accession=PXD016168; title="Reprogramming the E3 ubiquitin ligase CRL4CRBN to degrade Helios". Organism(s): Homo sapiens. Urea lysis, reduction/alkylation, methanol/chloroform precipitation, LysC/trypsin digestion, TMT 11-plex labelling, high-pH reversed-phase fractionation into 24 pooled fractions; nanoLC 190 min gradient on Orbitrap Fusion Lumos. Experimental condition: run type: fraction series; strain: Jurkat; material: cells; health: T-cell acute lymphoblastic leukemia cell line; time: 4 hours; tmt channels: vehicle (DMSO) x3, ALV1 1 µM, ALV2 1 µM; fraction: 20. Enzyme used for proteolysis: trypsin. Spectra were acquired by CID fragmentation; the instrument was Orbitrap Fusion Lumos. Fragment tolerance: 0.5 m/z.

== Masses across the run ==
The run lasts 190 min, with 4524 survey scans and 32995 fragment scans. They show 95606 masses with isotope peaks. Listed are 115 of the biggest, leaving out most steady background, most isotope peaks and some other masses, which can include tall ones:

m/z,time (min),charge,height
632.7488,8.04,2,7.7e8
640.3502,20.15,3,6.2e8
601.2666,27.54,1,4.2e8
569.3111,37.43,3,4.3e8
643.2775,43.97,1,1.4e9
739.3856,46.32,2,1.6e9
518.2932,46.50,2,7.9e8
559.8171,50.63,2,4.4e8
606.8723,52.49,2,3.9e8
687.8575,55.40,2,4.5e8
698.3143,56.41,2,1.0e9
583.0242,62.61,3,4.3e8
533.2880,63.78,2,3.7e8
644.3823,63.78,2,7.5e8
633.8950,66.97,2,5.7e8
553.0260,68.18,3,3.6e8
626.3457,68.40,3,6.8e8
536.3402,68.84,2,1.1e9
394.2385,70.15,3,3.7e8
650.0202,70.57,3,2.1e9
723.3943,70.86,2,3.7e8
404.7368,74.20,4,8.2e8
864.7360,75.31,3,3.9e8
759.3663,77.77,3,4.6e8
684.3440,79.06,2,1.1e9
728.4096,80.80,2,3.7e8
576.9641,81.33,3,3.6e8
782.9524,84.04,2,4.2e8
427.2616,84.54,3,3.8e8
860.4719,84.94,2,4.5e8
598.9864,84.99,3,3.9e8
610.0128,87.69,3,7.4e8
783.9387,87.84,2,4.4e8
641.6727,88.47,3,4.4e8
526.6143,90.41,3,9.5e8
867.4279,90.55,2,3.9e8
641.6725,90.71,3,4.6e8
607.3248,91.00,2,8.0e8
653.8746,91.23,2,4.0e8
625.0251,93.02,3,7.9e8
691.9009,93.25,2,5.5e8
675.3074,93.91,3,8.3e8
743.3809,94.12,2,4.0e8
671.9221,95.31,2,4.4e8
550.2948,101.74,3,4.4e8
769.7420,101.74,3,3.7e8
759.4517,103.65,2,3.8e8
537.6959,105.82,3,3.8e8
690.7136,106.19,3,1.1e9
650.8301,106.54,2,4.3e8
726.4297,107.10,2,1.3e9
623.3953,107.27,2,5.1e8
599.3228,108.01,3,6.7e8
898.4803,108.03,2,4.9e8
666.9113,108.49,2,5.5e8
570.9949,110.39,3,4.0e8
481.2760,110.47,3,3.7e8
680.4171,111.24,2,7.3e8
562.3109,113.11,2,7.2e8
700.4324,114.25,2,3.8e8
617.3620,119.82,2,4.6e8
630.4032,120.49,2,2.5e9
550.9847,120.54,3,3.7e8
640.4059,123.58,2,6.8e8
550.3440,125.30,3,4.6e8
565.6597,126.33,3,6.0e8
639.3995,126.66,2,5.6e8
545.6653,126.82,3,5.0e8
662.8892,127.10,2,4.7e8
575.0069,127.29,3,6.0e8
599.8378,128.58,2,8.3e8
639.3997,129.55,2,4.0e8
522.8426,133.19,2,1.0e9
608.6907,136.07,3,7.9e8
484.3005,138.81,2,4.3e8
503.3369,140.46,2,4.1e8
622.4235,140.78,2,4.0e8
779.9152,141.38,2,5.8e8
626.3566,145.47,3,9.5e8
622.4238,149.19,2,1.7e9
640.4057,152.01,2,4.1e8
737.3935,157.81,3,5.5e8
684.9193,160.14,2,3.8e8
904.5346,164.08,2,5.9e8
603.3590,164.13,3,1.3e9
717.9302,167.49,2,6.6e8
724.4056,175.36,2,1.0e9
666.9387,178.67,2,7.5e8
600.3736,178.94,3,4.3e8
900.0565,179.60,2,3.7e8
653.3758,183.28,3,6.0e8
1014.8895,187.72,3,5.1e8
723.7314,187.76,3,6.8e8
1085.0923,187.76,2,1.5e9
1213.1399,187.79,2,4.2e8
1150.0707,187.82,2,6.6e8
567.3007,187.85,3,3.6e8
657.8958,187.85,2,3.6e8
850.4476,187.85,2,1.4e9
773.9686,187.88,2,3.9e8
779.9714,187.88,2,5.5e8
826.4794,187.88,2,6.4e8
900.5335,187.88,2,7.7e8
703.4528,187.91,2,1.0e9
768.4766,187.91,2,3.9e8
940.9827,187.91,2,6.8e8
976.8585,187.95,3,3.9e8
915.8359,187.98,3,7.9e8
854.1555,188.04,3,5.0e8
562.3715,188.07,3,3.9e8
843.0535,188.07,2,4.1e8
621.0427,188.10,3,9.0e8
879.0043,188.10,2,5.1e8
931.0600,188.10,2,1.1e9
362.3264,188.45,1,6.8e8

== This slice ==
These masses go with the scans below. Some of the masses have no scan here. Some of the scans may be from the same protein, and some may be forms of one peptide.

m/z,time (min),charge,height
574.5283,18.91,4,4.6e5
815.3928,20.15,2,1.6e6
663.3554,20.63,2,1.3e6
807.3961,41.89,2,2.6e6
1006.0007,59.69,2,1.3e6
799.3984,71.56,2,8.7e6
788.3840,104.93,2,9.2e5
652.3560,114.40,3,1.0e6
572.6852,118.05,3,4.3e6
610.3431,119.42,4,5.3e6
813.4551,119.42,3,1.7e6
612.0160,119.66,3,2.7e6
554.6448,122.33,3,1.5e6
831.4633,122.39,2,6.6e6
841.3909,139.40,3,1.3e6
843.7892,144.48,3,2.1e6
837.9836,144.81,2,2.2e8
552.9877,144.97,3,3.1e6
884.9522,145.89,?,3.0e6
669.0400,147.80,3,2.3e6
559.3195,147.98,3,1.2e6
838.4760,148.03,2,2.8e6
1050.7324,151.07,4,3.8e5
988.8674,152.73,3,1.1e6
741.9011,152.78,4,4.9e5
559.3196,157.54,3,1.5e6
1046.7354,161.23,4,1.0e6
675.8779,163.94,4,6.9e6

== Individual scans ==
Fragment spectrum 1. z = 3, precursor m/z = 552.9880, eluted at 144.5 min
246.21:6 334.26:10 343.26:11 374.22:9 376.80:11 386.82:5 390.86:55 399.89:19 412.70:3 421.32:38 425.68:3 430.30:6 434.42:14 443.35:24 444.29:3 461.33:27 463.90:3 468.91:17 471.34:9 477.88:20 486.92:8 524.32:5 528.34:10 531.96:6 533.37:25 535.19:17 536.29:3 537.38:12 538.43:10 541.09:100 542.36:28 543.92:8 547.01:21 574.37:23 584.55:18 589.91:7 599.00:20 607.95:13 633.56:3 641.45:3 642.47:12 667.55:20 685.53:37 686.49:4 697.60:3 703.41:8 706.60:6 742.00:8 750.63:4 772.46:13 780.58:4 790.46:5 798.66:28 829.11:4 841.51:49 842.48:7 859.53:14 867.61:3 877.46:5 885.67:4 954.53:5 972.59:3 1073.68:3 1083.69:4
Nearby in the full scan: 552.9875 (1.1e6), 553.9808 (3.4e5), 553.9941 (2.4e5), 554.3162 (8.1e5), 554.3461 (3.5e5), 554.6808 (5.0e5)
Sequence: (tmt)-QLLTLSS(-h2o)ELSQAR 70%; (tmt)-QLLTLS(-h2o)SELSQAR 20%
Protein: Ezrin (EZR, P15311)
Ion assignments for the leading candidate:
246.21  y(2)
343.26  y(6)-18^2 or b(4)^2
374.22  y(3)
386.82  y(7)^2
421.32  y(8)-18^2
430.30  y(8)^2
434.42  b(6)-18^2
461.33  y(4)
468.91  b(7)-18^2
471.34  b(2)
477.88  b(7)^2 or y(9)-18^2
486.92  y(9)^2
528.34  y(10)-18^2
533.37  b(8)-18^2
537.38  y(10)^2
542.36  b(8)^2
547.01  prec-18^3
574.37  y(5)
584.55  b(3)
589.91  b(9)-18^2
599.00  b(9)^2
633.56  b(10)-18^2
641.45  y(12)-18^2
642.47  b(10)^2
667.55  b(4)-18
685.53  b(4)
686.49  b(4) isotope
697.60  b(11)-18^2
703.41  y(6)
706.60  b(11)^2
742.00  b(12)^2
772.46  y(7)
780.58  b(5)-18
798.66  b(5)
859.53  y(8)
867.61  b(6)-18
885.67  b(6)
972.59  y(9)
1073.68  y(10)
1083.69  b(8)

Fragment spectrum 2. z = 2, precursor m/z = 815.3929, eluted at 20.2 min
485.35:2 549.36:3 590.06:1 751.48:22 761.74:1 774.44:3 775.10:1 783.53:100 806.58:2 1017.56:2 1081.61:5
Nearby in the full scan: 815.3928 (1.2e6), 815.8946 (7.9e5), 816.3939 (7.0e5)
Sequence: (tmt)-TSVSM(ox)NTDNLM(ox)R 60%
Protein: DNA-directed RNA polymerase I subunit RPA2 (POLR1B, Q9H9Y6), if the peptide is right
Ion assignments:
549.36  y(4)
751.48  b(5)
806.58  prec-18^2
1081.61  b(8)

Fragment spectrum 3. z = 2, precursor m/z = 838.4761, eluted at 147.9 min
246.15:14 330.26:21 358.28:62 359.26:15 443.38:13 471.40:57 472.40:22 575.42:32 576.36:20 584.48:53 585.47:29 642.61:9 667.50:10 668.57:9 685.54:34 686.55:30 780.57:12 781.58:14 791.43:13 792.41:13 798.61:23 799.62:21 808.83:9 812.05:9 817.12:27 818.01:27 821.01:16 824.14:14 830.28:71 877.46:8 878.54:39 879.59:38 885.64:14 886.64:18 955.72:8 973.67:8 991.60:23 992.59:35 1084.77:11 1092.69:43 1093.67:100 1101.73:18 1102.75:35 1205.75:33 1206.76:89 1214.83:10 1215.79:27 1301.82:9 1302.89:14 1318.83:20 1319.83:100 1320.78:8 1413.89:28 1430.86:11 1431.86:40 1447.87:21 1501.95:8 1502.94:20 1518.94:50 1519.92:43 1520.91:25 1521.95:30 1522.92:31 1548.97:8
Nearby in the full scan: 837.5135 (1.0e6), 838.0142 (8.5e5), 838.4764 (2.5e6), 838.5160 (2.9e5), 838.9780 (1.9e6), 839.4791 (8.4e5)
Sequence: (tmt)-QLLTLSSELSQ(deam)AR 95%
Protein: Ezrin (EZR, P15311)
Ion assignments:
246.15  y(2)
330.26  a(1)
358.28  b(1)
359.26  b(1) isotope
443.38  a(2)
471.40  b(2)
472.40  b(2) isotope
575.42  y(5)
584.48  b(3)
667.50  b(4)-18
685.54  b(4)
780.57  b(5)-18
781.58  b(5)-17
791.43  y(7)
798.61  b(5)
878.54  y(8)
885.64  b(6)
955.72  b(7)-17
973.67  y(9)-18
991.60  y(9)
1084.77  b(8)-17
1092.69  y(10)
1101.73  b(8)
1205.75  y(11)
1214.83  b(9)
1301.82  b(10)
1318.83  y(12)
1413.89  b(11)-17
1430.86  b(11)
1501.95  b(12)

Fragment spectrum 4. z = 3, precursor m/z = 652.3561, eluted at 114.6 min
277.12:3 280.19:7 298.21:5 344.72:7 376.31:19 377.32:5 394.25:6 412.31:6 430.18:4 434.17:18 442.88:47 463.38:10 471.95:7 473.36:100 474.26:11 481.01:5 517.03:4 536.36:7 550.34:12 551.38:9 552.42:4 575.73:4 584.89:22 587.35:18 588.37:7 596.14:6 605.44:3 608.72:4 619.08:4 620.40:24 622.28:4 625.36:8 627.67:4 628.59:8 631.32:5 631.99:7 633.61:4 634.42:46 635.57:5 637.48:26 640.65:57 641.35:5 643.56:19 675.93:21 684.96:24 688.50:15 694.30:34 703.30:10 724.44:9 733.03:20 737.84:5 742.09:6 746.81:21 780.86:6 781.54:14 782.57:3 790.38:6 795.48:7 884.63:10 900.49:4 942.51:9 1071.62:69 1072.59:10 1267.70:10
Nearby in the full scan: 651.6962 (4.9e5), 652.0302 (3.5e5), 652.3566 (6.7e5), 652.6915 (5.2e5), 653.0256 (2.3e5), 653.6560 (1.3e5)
Sequence: (tmt)-VYTSDFEPVTNPK(tmt) 99%
Protein: Serine/threonine-protein kinase NLK (NLK, Q9UBE8)
Ion assignments:
344.72  y(4)^2
376.31  y(1)
377.32  y(1) isotope
394.25  y(5)^2
442.88  y(6)^2
471.95  b(6)^2
473.36  y(2)
474.26  y(2) isotope
536.36  b(7)^2
584.89  b(8)^2
587.35  y(3)
588.37  y(3) isotope
625.36  b(9)-18^2
634.42  b(9)^2
675.93  b(10)-18^2
684.96  b(10)^2
688.50  y(4)
742.09  b(11)^2
781.54  b(12)-18^2
790.38  b(12)^2
795.48  b(5)
884.63  y(6)
942.51  b(6)
1071.62  b(7)
1072.59  b(7) isotope
1267.70  b(9)

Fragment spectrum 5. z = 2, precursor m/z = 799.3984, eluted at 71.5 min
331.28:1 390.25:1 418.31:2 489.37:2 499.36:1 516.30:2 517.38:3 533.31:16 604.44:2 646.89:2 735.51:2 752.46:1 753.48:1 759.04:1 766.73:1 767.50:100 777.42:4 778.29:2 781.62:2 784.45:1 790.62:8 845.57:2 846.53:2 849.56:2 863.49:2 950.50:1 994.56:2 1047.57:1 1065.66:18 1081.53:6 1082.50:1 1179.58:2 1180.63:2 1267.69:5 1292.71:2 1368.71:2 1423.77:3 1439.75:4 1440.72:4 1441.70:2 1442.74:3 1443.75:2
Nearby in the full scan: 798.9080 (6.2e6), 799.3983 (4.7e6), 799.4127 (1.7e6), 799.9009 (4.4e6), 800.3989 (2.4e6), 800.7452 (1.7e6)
Sequence: (tmt)-TSVSMNTDNLMR 99%
Protein: DNA-directed RNA polymerase I subunit RPA2 (POLR1B, Q9H9Y6)
Ion assignments:
331.28  b(1)
418.31  b(2)
489.37  a(3)
499.36  b(3)-18
517.38  b(3)
533.31  y(4)
604.44  b(4)
735.51  b(5)
790.62  prec-18^2
1047.57  b(8)-18
1065.66  b(8)
1081.53  y(9)
1082.50  y(9) isotope
1179.58  b(9)
1180.63  y(10)
1267.69  y(11)
1292.71  b(10)
1423.77  b(11)

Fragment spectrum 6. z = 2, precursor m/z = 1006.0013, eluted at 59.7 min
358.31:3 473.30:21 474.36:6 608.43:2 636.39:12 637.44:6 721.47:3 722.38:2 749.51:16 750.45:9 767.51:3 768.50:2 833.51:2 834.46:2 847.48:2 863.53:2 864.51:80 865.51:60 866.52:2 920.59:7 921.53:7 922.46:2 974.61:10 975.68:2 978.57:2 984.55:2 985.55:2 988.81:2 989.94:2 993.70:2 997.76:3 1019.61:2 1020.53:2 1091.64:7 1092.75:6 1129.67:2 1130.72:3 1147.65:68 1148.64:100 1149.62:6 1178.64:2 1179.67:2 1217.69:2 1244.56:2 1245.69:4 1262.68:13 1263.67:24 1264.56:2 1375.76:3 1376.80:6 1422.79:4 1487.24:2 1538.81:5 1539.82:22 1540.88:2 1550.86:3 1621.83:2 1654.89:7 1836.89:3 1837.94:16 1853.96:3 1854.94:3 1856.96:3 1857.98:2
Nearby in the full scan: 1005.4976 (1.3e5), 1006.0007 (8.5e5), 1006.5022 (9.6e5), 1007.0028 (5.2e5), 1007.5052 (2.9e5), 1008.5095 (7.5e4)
Sequence: (tmt)-QDYLN(deam)GAVSGSVQATDR 99%
Protein: Ubiquitin-conjugating enzyme E2 Q1 (UBE2Q1, Q7Z7E8)
Ion assignments:
358.31  b(1)
473.30  b(2)
474.36  b(2) isotope
608.43  a(3)
636.39  b(3)
637.44  b(3) isotope
721.47  a(4)
749.51  b(4)
750.45  b(4) isotope
833.51  y(8)
847.48  b(5)-17
864.51  b(5)
920.59  y(9)
921.53  b(6)
922.46  b(6) isotope
974.61  b(7)-18
1019.61  y(10)
1091.64  b(8)
1092.75  b(8) isotope
1129.67  y(12)-18
1130.72  y(12)-17
1147.65  y(12)
1178.64  b(9)
1217.69  b(10)-18
1245.69  y(13)-17
1262.68  y(13)
1375.76  y(14)
1538.81  y(15)
1836.89  b(16)

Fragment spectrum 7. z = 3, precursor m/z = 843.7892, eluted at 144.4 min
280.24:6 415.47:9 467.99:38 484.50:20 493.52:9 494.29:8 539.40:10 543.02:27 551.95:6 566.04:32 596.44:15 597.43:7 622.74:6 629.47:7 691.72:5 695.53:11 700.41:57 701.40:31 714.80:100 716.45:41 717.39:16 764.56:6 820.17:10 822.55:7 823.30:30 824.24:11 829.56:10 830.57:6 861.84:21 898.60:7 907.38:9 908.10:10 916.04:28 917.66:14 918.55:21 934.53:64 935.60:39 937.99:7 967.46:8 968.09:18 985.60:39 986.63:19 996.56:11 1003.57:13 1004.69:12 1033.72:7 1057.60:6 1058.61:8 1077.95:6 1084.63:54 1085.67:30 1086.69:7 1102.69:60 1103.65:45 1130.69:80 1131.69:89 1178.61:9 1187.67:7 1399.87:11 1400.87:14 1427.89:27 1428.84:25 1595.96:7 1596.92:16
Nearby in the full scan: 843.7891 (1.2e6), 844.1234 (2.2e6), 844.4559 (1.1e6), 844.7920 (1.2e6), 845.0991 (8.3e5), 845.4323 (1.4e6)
Sequence: (tmt)-EEIDLSSVPSLPVPHPAQTQR 99%
Protein: Nuclear factor of activated T-cells, cytoplasmic 3 (NFATC3, Q12968)
Ion assignments:
415.47  y(11)^3 or b(5)^2
467.99  y(8)^2
551.95  b(8)^2
566.04  y(10)^2
622.74  y(11)^2
700.41  y(6)
701.40  y(6) isotope
714.80  y(13)^2
716.45  b(4)
717.39  b(4) isotope
829.56  b(5)
830.57  b(5) isotope
934.53  y(8)
935.60  y(8) isotope
985.60  b(7)-18
986.63  b(7)-18 isotope
1003.57  b(7)
1033.72  y(9)
1084.63  b(8)-18
1085.67  b(8)-18 isotope
1102.69  b(8)
1103.65  b(8) isotope
1130.69  y(10)
1178.61  b(20)^2
1399.87  b(11)
1427.89  y(13)
1428.84  y(13) isotope
1595.96  b(13)
1596.92  y(15)-17

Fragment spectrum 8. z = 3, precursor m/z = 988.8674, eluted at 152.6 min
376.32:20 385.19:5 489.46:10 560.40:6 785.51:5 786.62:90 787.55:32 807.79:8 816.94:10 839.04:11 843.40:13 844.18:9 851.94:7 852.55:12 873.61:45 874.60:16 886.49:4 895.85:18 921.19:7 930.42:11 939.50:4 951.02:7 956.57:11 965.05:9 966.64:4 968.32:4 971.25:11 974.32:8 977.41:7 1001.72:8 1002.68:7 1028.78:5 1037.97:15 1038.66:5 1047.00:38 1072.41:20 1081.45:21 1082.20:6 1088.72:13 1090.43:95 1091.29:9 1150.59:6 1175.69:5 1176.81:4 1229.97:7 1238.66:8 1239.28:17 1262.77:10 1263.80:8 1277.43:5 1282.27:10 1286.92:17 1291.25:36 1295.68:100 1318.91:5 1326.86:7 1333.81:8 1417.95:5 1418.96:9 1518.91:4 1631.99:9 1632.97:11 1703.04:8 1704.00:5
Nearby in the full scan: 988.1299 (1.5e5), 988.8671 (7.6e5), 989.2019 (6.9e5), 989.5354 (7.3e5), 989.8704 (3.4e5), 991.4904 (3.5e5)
Sequence: NAQAPLALTESHLATLASSSQSPEAIK(tmt) 99%
Protein: Dual E2 ubiquitin-conjugating enzyme/E3 ubiquitin-protein ligase BIRC6 (BIRC6, Q9NR09)
Ion assignments:
376.32  y(1)
385.19  b(4)
489.46  y(2)
560.40  y(3)
786.62  y(5)
787.55  y(5) isotope
807.79  b(16)-18^2
843.40  b(17)-18^2 or b(17)-17^2
851.94  b(17)^2
873.61  y(6)
874.60  y(6) isotope
895.85  b(18)^2
930.42  b(19)-18^2 or b(19)-17^2
951.02  y(26)^3
1001.72  y(7)
1037.97  b(21)-18^2 or b(21)-17^2
1047.00  b(21)^2
1088.72  y(8)
1090.43  b(22)^2
1150.59  y(20)^2
1175.69  y(9)
1176.81  y(9) isotope
1238.66  b(25)^2
1262.77  y(10)
1263.80  y(10) isotope
1333.81  y(11)
1417.95  b(14)
1518.91  b(15)
1631.99  b(16)
1632.97  b(16) isotope
1703.04  b(17)
1704.00  b(17) isotope

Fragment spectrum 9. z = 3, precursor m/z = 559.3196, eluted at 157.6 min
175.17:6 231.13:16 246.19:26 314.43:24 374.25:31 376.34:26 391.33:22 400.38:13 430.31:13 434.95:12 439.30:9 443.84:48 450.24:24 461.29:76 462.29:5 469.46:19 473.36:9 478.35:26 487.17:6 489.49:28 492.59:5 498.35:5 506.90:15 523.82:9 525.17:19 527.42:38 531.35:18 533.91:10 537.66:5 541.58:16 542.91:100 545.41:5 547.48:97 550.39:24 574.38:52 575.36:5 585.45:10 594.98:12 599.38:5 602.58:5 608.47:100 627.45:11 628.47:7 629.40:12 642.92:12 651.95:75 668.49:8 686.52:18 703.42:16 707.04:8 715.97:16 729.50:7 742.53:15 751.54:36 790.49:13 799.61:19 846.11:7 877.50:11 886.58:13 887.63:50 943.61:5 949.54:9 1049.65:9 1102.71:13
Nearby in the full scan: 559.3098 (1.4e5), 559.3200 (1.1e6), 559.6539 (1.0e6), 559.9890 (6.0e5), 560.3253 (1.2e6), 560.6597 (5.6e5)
Sequence: (tmt)-Q(deam)LLTLSSELSQAR 99%
Protein: Ezrin (EZR, P15311)
Ion assignments:
175.17  y(1)
231.13  y(4)^2
246.19  y(2)
374.25  y(3)
430.31  y(8)-18^2
434.95  b(6)-18^2
439.30  y(8)^2
443.84  b(6)^2
461.29  y(4)
462.29  y(4) isotope
478.35  b(7)-18^2
542.91  b(8)-18^2
574.38  y(5)
575.36  y(5) isotope
585.45  b(3)
599.38  b(9)-18^2
608.47  b(9)^2
642.92  b(10)-18^2
651.95  b(10)^2
668.49  b(4)-18
686.52  b(4)
703.42  y(6)
707.04  b(11)-18^2
715.97  b(11)^2
742.53  b(12)-18^2
751.54  b(12)^2
790.49  y(7)
799.61  b(5)
877.50  y(8)
886.58  b(6)
1102.71  b(8)

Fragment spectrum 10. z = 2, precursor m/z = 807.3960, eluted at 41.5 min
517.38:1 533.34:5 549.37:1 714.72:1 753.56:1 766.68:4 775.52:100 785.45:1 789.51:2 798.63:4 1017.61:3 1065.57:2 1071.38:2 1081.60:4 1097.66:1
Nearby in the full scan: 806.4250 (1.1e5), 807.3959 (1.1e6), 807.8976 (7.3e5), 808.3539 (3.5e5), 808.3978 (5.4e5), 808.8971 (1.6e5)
Sequence: (tmt)-TSVSM(ox)NTDNLMR 30%; (tmt)-TSVSMNTDNLM(ox)R 30%
Protein: DNA-directed RNA polymerase I subunit RPA2 (POLR1B, Q9H9Y6), if the peptide is right
Ion assignments for the leading candidate:
517.38  b(3)
533.34  y(4)
798.63  prec-18^2
1081.60  b(8)

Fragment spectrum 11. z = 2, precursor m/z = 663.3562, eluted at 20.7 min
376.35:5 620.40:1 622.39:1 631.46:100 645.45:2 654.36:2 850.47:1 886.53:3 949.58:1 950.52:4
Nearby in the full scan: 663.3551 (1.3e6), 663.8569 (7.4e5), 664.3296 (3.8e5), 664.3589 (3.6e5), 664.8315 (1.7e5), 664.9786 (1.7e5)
Sequence: not identified

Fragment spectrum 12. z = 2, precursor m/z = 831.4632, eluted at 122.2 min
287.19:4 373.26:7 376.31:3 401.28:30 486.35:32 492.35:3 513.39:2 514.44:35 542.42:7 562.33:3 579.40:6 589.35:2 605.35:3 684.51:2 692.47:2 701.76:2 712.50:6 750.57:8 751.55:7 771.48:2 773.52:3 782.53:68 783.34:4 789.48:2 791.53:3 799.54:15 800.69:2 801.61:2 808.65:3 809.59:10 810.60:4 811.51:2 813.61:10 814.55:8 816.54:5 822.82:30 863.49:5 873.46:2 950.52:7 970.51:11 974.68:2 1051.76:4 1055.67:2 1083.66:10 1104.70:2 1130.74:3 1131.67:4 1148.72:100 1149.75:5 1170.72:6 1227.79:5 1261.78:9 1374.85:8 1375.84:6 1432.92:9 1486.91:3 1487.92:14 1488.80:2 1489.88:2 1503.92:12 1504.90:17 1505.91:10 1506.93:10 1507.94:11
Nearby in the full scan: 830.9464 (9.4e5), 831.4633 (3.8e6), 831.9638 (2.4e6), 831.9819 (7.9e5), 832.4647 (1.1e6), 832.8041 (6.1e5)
Sequence: (tmt)-GNLPTSGNISGFIR 99%
Protein: Dual E2 ubiquitin-conjugating enzyme/E3 ubiquitin-protein ligase BIRC6 (BIRC6, Q9NR09)
Ion assignments:
287.19  b(1)
373.26  a(2)
401.28  b(2)
486.35  a(3)
492.35  y(4)
514.44  b(3)
562.33  y(5)-17
579.40  y(5)
684.51  a(5)
692.47  y(6)
712.50  b(5)
782.53  b(6)-17
783.34  b(6)-17 isotope
789.48  y(7)-17
799.54  b(6)
800.69  b(6) isotope
822.82  prec-18^2
863.49  y(8)
950.52  y(9)
970.51  b(8)
1051.76  y(10)
1055.67  a(9)
1083.66  b(9)
1130.74  y(11)-18
1131.67  y(11)-17
1148.72  y(11)
1149.75  y(11) isotope
1170.72  b(10)
1227.79  b(11)
1261.78  y(12)
1374.85  b(12)
1487.92  b(13)
1488.80  b(13) isotope

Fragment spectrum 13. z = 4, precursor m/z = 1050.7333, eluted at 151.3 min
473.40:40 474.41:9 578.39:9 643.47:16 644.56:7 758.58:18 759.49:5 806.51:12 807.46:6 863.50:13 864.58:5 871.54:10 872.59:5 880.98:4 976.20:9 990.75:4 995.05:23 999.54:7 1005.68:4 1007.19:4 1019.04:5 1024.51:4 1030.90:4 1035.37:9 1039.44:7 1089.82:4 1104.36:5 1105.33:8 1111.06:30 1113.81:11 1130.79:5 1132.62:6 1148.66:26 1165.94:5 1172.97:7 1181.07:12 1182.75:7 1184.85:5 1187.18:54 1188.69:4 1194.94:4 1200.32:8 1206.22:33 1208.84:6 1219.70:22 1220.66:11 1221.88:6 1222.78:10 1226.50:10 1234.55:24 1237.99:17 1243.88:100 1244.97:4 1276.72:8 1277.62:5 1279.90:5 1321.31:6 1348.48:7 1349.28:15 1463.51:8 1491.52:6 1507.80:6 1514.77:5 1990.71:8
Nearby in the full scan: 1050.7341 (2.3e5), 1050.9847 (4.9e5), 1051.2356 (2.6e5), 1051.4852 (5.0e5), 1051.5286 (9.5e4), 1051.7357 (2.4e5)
Sequence: (tmt)-SNFPMGPGSDGPMGGMGGM(ox)EPHHMNGSLGSGDIDGLPK(tmt) 35%; (tmt)-SNFPMGPGSDGPMGGMGGMEPHHM(ox)NGSLGSGDIDGLPK(tmt) 25%; (tmt)-SNFPMGPGSDGPMGGM(ox)GGMEPHHMNGSLGSGDIDGLPK(tmt) 20%; (tmt)-SNFPMGPGSDGPM(ox)GGMGGMEPHHMNGSLGSGDIDGLPK(tmt) 10%
Protein: Single-stranded DNA-binding protein 3 (SSBP3, Q9BWW4)
Ion assignments for the leading candidate:
473.40  y(2)
474.41  y(2) isotope
578.39  b(3)
643.47  y(4)
644.56  y(4) isotope
758.58  y(5)
759.49  y(5) isotope
806.51  b(5)
807.46  b(5) isotope
863.50  b(6)
864.58  b(6) isotope
871.54  y(6)
872.59  y(6) isotope
999.54  b(8)-18
1130.79  y(9)
1188.69  y(21)-18^2
1219.70  b(10)
1220.66  b(10) isotope
1226.50  y(22)^2
1276.72  b(11)
1277.62  b(11) isotope
1491.52  y(28)^2

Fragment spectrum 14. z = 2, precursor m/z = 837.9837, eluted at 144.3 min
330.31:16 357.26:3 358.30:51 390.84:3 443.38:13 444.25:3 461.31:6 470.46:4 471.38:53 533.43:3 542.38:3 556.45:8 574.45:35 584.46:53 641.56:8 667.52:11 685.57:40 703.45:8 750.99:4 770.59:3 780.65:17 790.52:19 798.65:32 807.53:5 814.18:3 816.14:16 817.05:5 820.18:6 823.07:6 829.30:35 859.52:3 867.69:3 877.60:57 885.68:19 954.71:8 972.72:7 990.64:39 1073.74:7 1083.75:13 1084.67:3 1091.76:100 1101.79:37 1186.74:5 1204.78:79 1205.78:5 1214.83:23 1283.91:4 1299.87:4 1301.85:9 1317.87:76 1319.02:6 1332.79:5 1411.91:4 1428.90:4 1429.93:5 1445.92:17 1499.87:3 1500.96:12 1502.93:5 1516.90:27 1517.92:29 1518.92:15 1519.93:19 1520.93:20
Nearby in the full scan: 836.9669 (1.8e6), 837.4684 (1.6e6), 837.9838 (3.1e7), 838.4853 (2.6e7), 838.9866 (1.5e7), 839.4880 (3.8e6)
Relative to scan 9, the neutral mass is about 0.98 Da lighter. Recurring here: that scan's y(4), y(5), y(6), y(7) and y(8).
Sequence: (tmt)-QLLTLSSELSQAR 99%
Protein: Ezrin (EZR, P15311)
Ion assignments:
330.31  a(1)
357.26  y(3)-17
358.30  b(1)
443.38  a(2) or y(4)-18
461.31  y(4)
471.38  b(2)
556.45  a(3) or y(5)-18
574.45  y(5)
584.46  b(3)
667.52  b(4)-18
685.57  b(4)
703.45  y(6)
770.59  a(5)
780.65  b(5)-18
790.52  y(7)
798.65  b(5)
829.30  prec-18^2
859.52  y(8)-18
867.69  b(6)-18
877.60  y(8)
885.68  b(6)
954.71  b(7)-18
972.72  b(7)
990.64  y(9)
1083.75  b(8)-18
1091.76  y(10)
1101.79  b(8)
1186.74  y(11)-18
1204.78  y(11)
1205.78  y(11) isotope
1214.83  b(9)
1283.91  b(10)-18
1299.87  y(12)-18
1301.85  b(10)
1317.87  y(12)
1319.02  y(12) isotope
1411.91  b(11)-18
1429.93  b(11)
1500.96  b(12)

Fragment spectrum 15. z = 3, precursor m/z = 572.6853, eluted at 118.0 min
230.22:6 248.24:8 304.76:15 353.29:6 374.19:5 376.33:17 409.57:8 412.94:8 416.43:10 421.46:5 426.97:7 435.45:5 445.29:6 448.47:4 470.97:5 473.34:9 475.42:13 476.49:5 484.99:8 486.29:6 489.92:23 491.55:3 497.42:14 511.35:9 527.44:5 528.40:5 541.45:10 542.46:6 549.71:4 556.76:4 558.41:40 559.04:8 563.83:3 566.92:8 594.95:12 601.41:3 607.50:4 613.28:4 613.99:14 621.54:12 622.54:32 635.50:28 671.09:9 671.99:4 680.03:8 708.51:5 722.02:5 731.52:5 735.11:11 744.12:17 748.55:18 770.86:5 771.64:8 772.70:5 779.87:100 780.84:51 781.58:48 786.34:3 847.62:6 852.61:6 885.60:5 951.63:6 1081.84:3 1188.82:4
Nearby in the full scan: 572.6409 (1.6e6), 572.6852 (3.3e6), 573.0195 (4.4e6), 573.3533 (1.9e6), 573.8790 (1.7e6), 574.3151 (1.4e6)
Sequence: (tmt)-AARPPFVIC(cam)VK(tmt) 99%
Protein: Queuosine-tRNA galactosyltransferase (B3GNTL1, Q67FW5)
Ion assignments:
376.33  y(1)
435.45  b(6)^2
475.42  y(2)
476.49  y(2) isotope
484.99  b(7)^2
511.35  b(3)-17
541.45  b(8)^2
566.92  prec-18^3
594.95  y(8)^2
607.50  b(4)-18
621.54  b(9)^2
635.50  y(3)
671.09  b(10)^2
708.51  y(10)^2
731.52  y(4)-17
748.55  y(4)
847.62  y(5)
951.63  b(7)-17
1081.84  b(8)
1188.82  y(8)

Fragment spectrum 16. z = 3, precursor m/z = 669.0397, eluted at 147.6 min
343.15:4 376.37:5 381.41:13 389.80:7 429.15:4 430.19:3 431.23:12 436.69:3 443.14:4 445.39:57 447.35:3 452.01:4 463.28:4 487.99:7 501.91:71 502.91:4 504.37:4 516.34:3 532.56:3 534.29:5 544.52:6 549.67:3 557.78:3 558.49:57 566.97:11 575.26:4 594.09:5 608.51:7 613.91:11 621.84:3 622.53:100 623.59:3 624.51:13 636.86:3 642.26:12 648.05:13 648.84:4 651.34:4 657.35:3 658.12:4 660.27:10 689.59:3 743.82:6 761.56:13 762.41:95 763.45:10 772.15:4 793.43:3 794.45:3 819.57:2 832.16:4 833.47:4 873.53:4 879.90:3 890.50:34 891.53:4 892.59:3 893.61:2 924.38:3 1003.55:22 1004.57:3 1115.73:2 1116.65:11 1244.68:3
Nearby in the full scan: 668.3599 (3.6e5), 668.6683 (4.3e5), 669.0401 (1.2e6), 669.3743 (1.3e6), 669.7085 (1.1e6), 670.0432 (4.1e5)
Sequence: (tmt)-LAPLHQLLQPMAGC(cam)AR 99%
Protein: AP-5 complex subunit zeta-1 (AP5Z1, O43299)
Ion assignments:
381.41  b(5)^2
445.39  b(6)^2
463.28  y(4)
501.91  b(7)^2
516.34  y(5)-18
534.29  y(5)
558.49  b(8)^2
622.53  b(9)^2
624.51  b(4)
761.56  b(5)
762.41  y(7)
763.45  y(7) isotope
772.15  b(12)^2
832.16  y(15)^2
890.50  y(8)
891.53  y(8) isotope
1003.55  y(9)
1004.57  y(9) isotope
1115.73  b(8)
1116.65  y(10)
1244.68  y(11)

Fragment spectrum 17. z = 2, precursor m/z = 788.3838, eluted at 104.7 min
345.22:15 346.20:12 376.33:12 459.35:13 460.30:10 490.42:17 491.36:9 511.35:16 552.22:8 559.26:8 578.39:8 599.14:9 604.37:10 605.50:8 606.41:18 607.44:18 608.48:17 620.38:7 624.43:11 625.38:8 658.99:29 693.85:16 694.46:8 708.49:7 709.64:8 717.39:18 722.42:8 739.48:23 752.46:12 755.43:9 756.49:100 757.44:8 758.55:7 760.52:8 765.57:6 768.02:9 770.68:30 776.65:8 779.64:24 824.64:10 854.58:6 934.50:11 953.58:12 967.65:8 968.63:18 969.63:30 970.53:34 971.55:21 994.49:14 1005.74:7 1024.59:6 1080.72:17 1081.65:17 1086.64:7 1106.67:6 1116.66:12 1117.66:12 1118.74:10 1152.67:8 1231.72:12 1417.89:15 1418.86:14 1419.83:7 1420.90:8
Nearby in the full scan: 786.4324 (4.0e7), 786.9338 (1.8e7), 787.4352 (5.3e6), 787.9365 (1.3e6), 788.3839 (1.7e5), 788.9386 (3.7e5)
Sequence: (ac)-M(ox)FSAGAESLLHQAR 99%
Protein: AP-5 complex subunit zeta-1 (AP5Z1, O43299)
Ion assignments:
511.35  y(4)
552.22  b(5)
606.41  y(5)-18
620.38  y(12)^2
624.43  y(5)
693.85  y(13)^2
752.46  b(7)
779.64  prec-18^2
824.64  y(7)
934.50  b(9)-18
953.58  y(8)
1024.59  y(9)
1081.65  y(10)
1152.67  y(11)

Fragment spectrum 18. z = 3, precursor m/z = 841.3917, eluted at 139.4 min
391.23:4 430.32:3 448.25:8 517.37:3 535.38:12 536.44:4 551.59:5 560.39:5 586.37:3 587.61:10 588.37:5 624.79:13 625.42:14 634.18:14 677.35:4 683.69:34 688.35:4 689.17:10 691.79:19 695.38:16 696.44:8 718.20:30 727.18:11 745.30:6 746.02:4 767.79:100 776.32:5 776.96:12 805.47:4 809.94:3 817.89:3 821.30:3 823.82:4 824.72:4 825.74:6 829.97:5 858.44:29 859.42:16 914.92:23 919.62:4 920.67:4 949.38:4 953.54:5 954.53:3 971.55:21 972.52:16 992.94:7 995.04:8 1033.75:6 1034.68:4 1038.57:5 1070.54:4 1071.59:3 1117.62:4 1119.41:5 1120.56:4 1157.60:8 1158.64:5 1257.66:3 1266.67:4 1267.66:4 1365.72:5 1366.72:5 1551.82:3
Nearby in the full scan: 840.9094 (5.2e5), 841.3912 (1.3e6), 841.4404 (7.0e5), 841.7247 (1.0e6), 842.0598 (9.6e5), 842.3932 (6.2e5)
Sequence: (tmt)-EGTEEQDTFVSVIYC(cam)SGTDR 99%
Protein: Dual E2 ubiquitin-conjugating enzyme/E3 ubiquitin-protein ligase BIRC6 (BIRC6, Q9NR09)
Ion assignments:
391.23  y(3)
430.32  y(4)-18
448.25  y(4)
535.38  y(5)
536.44  y(5) isotope
677.35  y(6)-18
683.69  b(10)^2
695.38  y(6)
696.44  y(6) isotope
718.20  b(11)-18^2
727.18  b(11)^2
767.79  b(12)-18^2
858.44  y(7)
859.42  y(7) isotope
914.92  b(14)^2
953.54  y(8)-18
971.55  y(8)
972.52  y(8) isotope
1070.54  y(9)
1071.59  y(9) isotope
1157.60  y(10)
1158.64  y(10) isotope
1266.67  b(9)
1267.66  b(9) isotope
1365.72  b(10)
1366.72  b(10) isotope
1551.82  b(12)

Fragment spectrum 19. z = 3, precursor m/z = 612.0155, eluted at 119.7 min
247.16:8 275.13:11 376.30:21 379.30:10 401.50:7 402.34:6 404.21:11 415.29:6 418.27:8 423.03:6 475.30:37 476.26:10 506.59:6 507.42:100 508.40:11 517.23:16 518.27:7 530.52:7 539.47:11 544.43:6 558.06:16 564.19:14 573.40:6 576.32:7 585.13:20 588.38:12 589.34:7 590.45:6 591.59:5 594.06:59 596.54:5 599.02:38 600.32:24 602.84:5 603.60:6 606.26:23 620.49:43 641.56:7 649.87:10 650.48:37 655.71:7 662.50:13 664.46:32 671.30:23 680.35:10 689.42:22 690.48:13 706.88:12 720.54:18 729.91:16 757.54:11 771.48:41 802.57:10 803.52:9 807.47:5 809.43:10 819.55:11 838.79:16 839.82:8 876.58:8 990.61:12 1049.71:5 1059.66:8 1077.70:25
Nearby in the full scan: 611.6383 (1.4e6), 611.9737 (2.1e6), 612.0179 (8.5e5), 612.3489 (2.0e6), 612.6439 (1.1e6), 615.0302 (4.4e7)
Sequence: (tmt)-FLTEVGNSHIMK(tmt) 99%
Protein: Dual E2 ubiquitin-conjugating enzyme/E3 ubiquitin-protein ligase BIRC6 (BIRC6, Q9NR09)
Ion assignments:
376.30  y(1)
379.30  y(4)^2
423.03  y(5)^2
507.42  y(2)
530.52  b(8)-18^2
539.47  b(8)^2
558.06  y(8)^2
573.40  b(3)-18
599.02  b(9)-18^2
606.26  prec-18^3
620.49  y(3)
664.46  b(10)^2
720.54  b(4)
757.54  y(4)
819.55  b(5)
876.58  b(6)
990.61  b(7)
1059.66  b(8)-18
1077.70  b(8)

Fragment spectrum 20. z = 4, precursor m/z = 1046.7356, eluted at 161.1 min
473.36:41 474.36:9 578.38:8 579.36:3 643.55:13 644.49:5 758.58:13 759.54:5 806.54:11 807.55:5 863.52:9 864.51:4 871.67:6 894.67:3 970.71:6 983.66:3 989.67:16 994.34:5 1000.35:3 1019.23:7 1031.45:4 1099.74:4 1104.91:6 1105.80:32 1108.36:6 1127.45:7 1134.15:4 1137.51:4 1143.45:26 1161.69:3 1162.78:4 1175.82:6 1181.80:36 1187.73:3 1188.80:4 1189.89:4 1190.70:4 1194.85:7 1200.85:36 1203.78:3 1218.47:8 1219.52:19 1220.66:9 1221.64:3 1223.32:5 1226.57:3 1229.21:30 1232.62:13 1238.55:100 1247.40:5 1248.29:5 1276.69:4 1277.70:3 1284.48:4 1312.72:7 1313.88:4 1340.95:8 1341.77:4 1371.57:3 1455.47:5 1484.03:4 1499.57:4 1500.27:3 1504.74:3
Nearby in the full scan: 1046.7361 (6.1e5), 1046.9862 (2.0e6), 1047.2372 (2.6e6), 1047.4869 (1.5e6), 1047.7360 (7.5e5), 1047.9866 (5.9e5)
Sequence: (tmt)-SNFPMGPGSDGPMGGMGGMEPHHMNGSLGSGDIDGLPK(tmt) 90%
Protein: Single-stranded DNA-binding protein 3 (SSBP3, Q9BWW4)
Ion assignments:
473.36  y(2)
474.36  y(2) isotope
578.38  b(3)
579.36  b(3) isotope
643.55  y(4)
644.49  y(4) isotope
758.58  y(5)
759.54  y(5) isotope
806.54  b(5)
807.55  b(5) isotope
863.52  b(6)
864.51  b(6) isotope
871.67  y(6)
1187.73  y(10)
1189.89  y(21)^2
1218.47  y(22)^2
1219.52  b(10)
1220.66  b(10) isotope
1276.69  b(11)
1277.70  b(11) isotope
1340.95  y(25)^2
1504.74  b(13)

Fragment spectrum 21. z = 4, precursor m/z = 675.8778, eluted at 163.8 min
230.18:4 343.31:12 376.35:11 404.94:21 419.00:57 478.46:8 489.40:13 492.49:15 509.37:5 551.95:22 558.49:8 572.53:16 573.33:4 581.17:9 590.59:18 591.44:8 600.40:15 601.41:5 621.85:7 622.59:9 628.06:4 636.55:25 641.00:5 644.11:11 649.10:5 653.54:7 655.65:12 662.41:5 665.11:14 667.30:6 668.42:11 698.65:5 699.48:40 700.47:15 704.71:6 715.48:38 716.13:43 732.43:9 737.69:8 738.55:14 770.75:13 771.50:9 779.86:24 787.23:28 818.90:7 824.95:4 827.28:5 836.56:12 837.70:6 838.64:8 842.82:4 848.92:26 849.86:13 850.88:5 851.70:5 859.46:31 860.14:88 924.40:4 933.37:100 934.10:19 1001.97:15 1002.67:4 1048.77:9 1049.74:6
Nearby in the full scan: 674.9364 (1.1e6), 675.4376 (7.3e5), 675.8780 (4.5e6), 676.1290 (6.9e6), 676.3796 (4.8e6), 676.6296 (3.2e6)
Sequence: (tmt)-LPC(cam)VHFC(cam)QPQRPITFTLK(tmt) 99%
Protein: Schlafen family member 11 (SLFN11, Q7Z7L1)
Ion assignments:
343.31  b(1)
376.35  y(1)
419.00  b(5)^2
489.40  y(2)
492.49  b(6)^2
551.95  b(11)^3
590.59  y(3)
591.44  y(3) isotope
600.40  b(3)
601.41  b(3) isotope
622.59  y(13)^3
636.55  b(8)^2
655.65  b(14)^3
667.30  y(9)^2
668.42  y(14)^3
699.48  b(4)
700.47  b(4) isotope
715.48  y(10)^2
737.69  y(4)
779.86  y(11)^2
827.28  b(11)^2
836.56  b(5)
837.70  b(5) isotope
838.64  y(5)
859.46  y(12)^2
933.37  y(13)^2
1001.97  y(14)^2
1048.77  y(7)
1049.74  y(7) isotope

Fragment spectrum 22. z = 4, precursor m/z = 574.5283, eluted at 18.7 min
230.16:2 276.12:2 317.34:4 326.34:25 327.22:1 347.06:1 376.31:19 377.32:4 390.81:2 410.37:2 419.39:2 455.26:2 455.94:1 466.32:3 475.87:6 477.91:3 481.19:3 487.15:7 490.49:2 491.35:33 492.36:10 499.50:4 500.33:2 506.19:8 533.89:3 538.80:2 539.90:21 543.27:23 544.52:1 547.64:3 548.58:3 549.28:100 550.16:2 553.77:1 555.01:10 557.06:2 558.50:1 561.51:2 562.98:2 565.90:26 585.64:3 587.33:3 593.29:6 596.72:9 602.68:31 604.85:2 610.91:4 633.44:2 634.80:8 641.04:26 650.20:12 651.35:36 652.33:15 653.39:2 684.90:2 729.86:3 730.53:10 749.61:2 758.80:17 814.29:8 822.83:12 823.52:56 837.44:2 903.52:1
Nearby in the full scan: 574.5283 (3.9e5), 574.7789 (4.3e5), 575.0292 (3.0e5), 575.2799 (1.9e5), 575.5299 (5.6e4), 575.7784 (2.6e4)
Sequence: (tmt)-VHTGERPYEC(cam)GEC(cam)DK(tmt) 99%
Protein: Zinc finger protein 776 (ZNF776, Q68DI1)
Ion assignments:
326.34  y(3)^2
376.31  y(1)
419.39  y(5)^2
455.26  b(6)^2
466.32  b(2)
491.35  y(2)
492.36  y(2) isotope
549.28  b(12)^3 or b(3)-18
555.01  y(7)-18^2
602.68  b(13)^3
641.04  b(9)-18^2 or b(14)^3
650.20  b(9)^2
651.35  y(3)
652.33  y(3) isotope
729.86  b(10)^2
758.80  b(11)^2
814.29  b(12)-18^2 or b(12)-17^2
822.83  b(12)^2

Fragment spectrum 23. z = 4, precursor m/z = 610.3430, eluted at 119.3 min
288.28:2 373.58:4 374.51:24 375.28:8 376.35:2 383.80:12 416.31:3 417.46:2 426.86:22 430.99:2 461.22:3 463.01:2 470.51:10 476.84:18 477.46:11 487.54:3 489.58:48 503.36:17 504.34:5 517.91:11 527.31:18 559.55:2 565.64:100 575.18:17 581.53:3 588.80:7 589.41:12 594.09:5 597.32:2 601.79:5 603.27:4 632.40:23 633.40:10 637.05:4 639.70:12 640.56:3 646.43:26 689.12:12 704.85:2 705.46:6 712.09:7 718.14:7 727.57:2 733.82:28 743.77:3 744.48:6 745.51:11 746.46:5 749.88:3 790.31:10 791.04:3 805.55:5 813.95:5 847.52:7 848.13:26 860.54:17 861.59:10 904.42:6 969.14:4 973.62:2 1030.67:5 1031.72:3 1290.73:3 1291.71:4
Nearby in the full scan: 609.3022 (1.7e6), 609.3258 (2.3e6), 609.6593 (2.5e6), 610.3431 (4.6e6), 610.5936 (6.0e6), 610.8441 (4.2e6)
Sequence: (tmt)-K(tmt)VEHPVEMGLDLEQSLR 99%
Protein: Schlafen family member 11 (SLFN11, Q7Z7L1)
Ion assignments:
288.28  y(2)
470.51  b(8)^3
476.84  b(4)^2
487.54  y(8)^2
489.58  b(9)^3
503.36  y(4)
504.34  y(4) isotope
527.31  b(10)^3
559.55  a(1)
565.64  b(11)^3
575.18  b(6)^2
581.53  y(10)^2
632.40  y(5)
633.40  y(5) isotope
639.70  b(7)^2
689.12  b(14)^3
733.82  b(9)^2
745.51  y(6)
746.46  y(6) isotope
790.31  b(10)^2
847.52  b(11)^2
860.54  y(7)
861.59  y(7) isotope
973.62  y(8)
1030.67  y(9)
1290.73  y(11)

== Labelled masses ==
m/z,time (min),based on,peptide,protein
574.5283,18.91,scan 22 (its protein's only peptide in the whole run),(tmt)-VHTGERPYEC(cam)GEC(cam)DK(tmt),ZNF776 (rests on one peptide)
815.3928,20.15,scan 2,(tmt)-TSVSM(ox)NTDNLM(ox)R (uncertain),"POLR1B, if the peptide is right"
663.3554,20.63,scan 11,no label,-
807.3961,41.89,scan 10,(tmt)-TSVSM(ox)NTDNLMR (only a guess),"POLR1B, if the peptide is right"
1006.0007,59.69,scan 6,(tmt)-QDYLN(deam)GAVSGSVQATDR,UBE2Q1
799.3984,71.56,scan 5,(tmt)-TSVSMNTDNLMR,POLR1B
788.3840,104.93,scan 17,(ac)-M(ox)FSAGAESLLHQAR,AP5Z1
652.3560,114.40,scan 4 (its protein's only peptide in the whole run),(tmt)-VYTSDFEPVTNPK(tmt),NLK (rests on one peptide)
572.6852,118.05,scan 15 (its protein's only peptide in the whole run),(tmt)-AARPPFVIC(cam)VK(tmt),B3GNTL1 (rests on one peptide)
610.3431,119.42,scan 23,(tmt)-K(tmt)VEHPVEMGLDLEQSLR,SLFN11
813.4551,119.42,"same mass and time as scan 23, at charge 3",(tmt)-K(tmt)VEHPVEMGLDLEQSLR,SLFN11
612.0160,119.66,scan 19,(tmt)-FLTEVGNSHIMK(tmt),BIRC6
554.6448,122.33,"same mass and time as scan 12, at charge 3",(tmt)-GNLPTSGNISGFIR,BIRC6
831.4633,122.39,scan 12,(tmt)-GNLPTSGNISGFIR,BIRC6
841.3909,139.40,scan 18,(tmt)-EGTEEQDTFVSVIYC(cam)SGTDR,BIRC6
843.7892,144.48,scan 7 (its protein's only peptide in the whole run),(tmt)-EEIDLSSVPSLPVPHPAQTQR,NFATC3 (rests on one peptide)
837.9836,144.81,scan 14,(tmt)-QLLTLSSELSQAR,EZR
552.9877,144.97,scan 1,(tmt)-QLLTLSS(-h2o)ELSQAR (site uncertain),EZR
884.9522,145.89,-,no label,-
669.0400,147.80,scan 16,(tmt)-LAPLHQLLQPMAGC(cam)AR,AP5Z1
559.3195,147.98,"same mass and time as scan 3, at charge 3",(tmt)-QLLTLSSELSQ(deam)AR,EZR
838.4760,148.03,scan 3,(tmt)-QLLTLSSELSQ(deam)AR,EZR
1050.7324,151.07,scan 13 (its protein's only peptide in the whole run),(tmt)-SNFPMGPGSDGPMGGMGGM(ox)EPHHMNGSLGSGDIDGLPK(tmt) (site uncertain),SSBP3 (rests on one peptide)
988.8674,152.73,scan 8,NAQAPLALTESHLATLASSSQSPEAIK(tmt),BIRC6
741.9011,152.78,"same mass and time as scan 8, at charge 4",NAQAPLALTESHLATLASSSQSPEAIK(tmt),BIRC6
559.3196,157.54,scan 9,(tmt)-Q(deam)LLTLSSELSQAR,EZR
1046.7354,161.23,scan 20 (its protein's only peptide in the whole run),(tmt)-SNFPMGPGSDGPMGGMGGMEPHHMNGSLGSGDIDGLPK(tmt),SSBP3 (rests on one peptide)
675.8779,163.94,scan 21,(tmt)-LPC(cam)VHFC(cam)QPQRPITFTLK(tmt),SLFN11

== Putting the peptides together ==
- Scans 8, 12, 18 and 19: 4 peptides of Dual E2 ubiquitin-conjugating enzyme/E3 ubiquitin-protein ligase BIRC6 (BIRC6, Q9NR09). These scans cover residues 932-951, 3598-3624, 3689-3700 and 3796-3809 of its 4857 residues.
- Scans 16 and 17: 2 peptides of AP-5 complex subunit zeta-1 (AP5Z1, O43299). These scans cover residues 1-14 and 533-548 of its 807 residues.
- Scans 21 and 23: 2 peptides of Schlafen family member 11 (SLFN11, Q7Z7L1). These scans cover residues 66-82 and 281-298 of its 901 residues.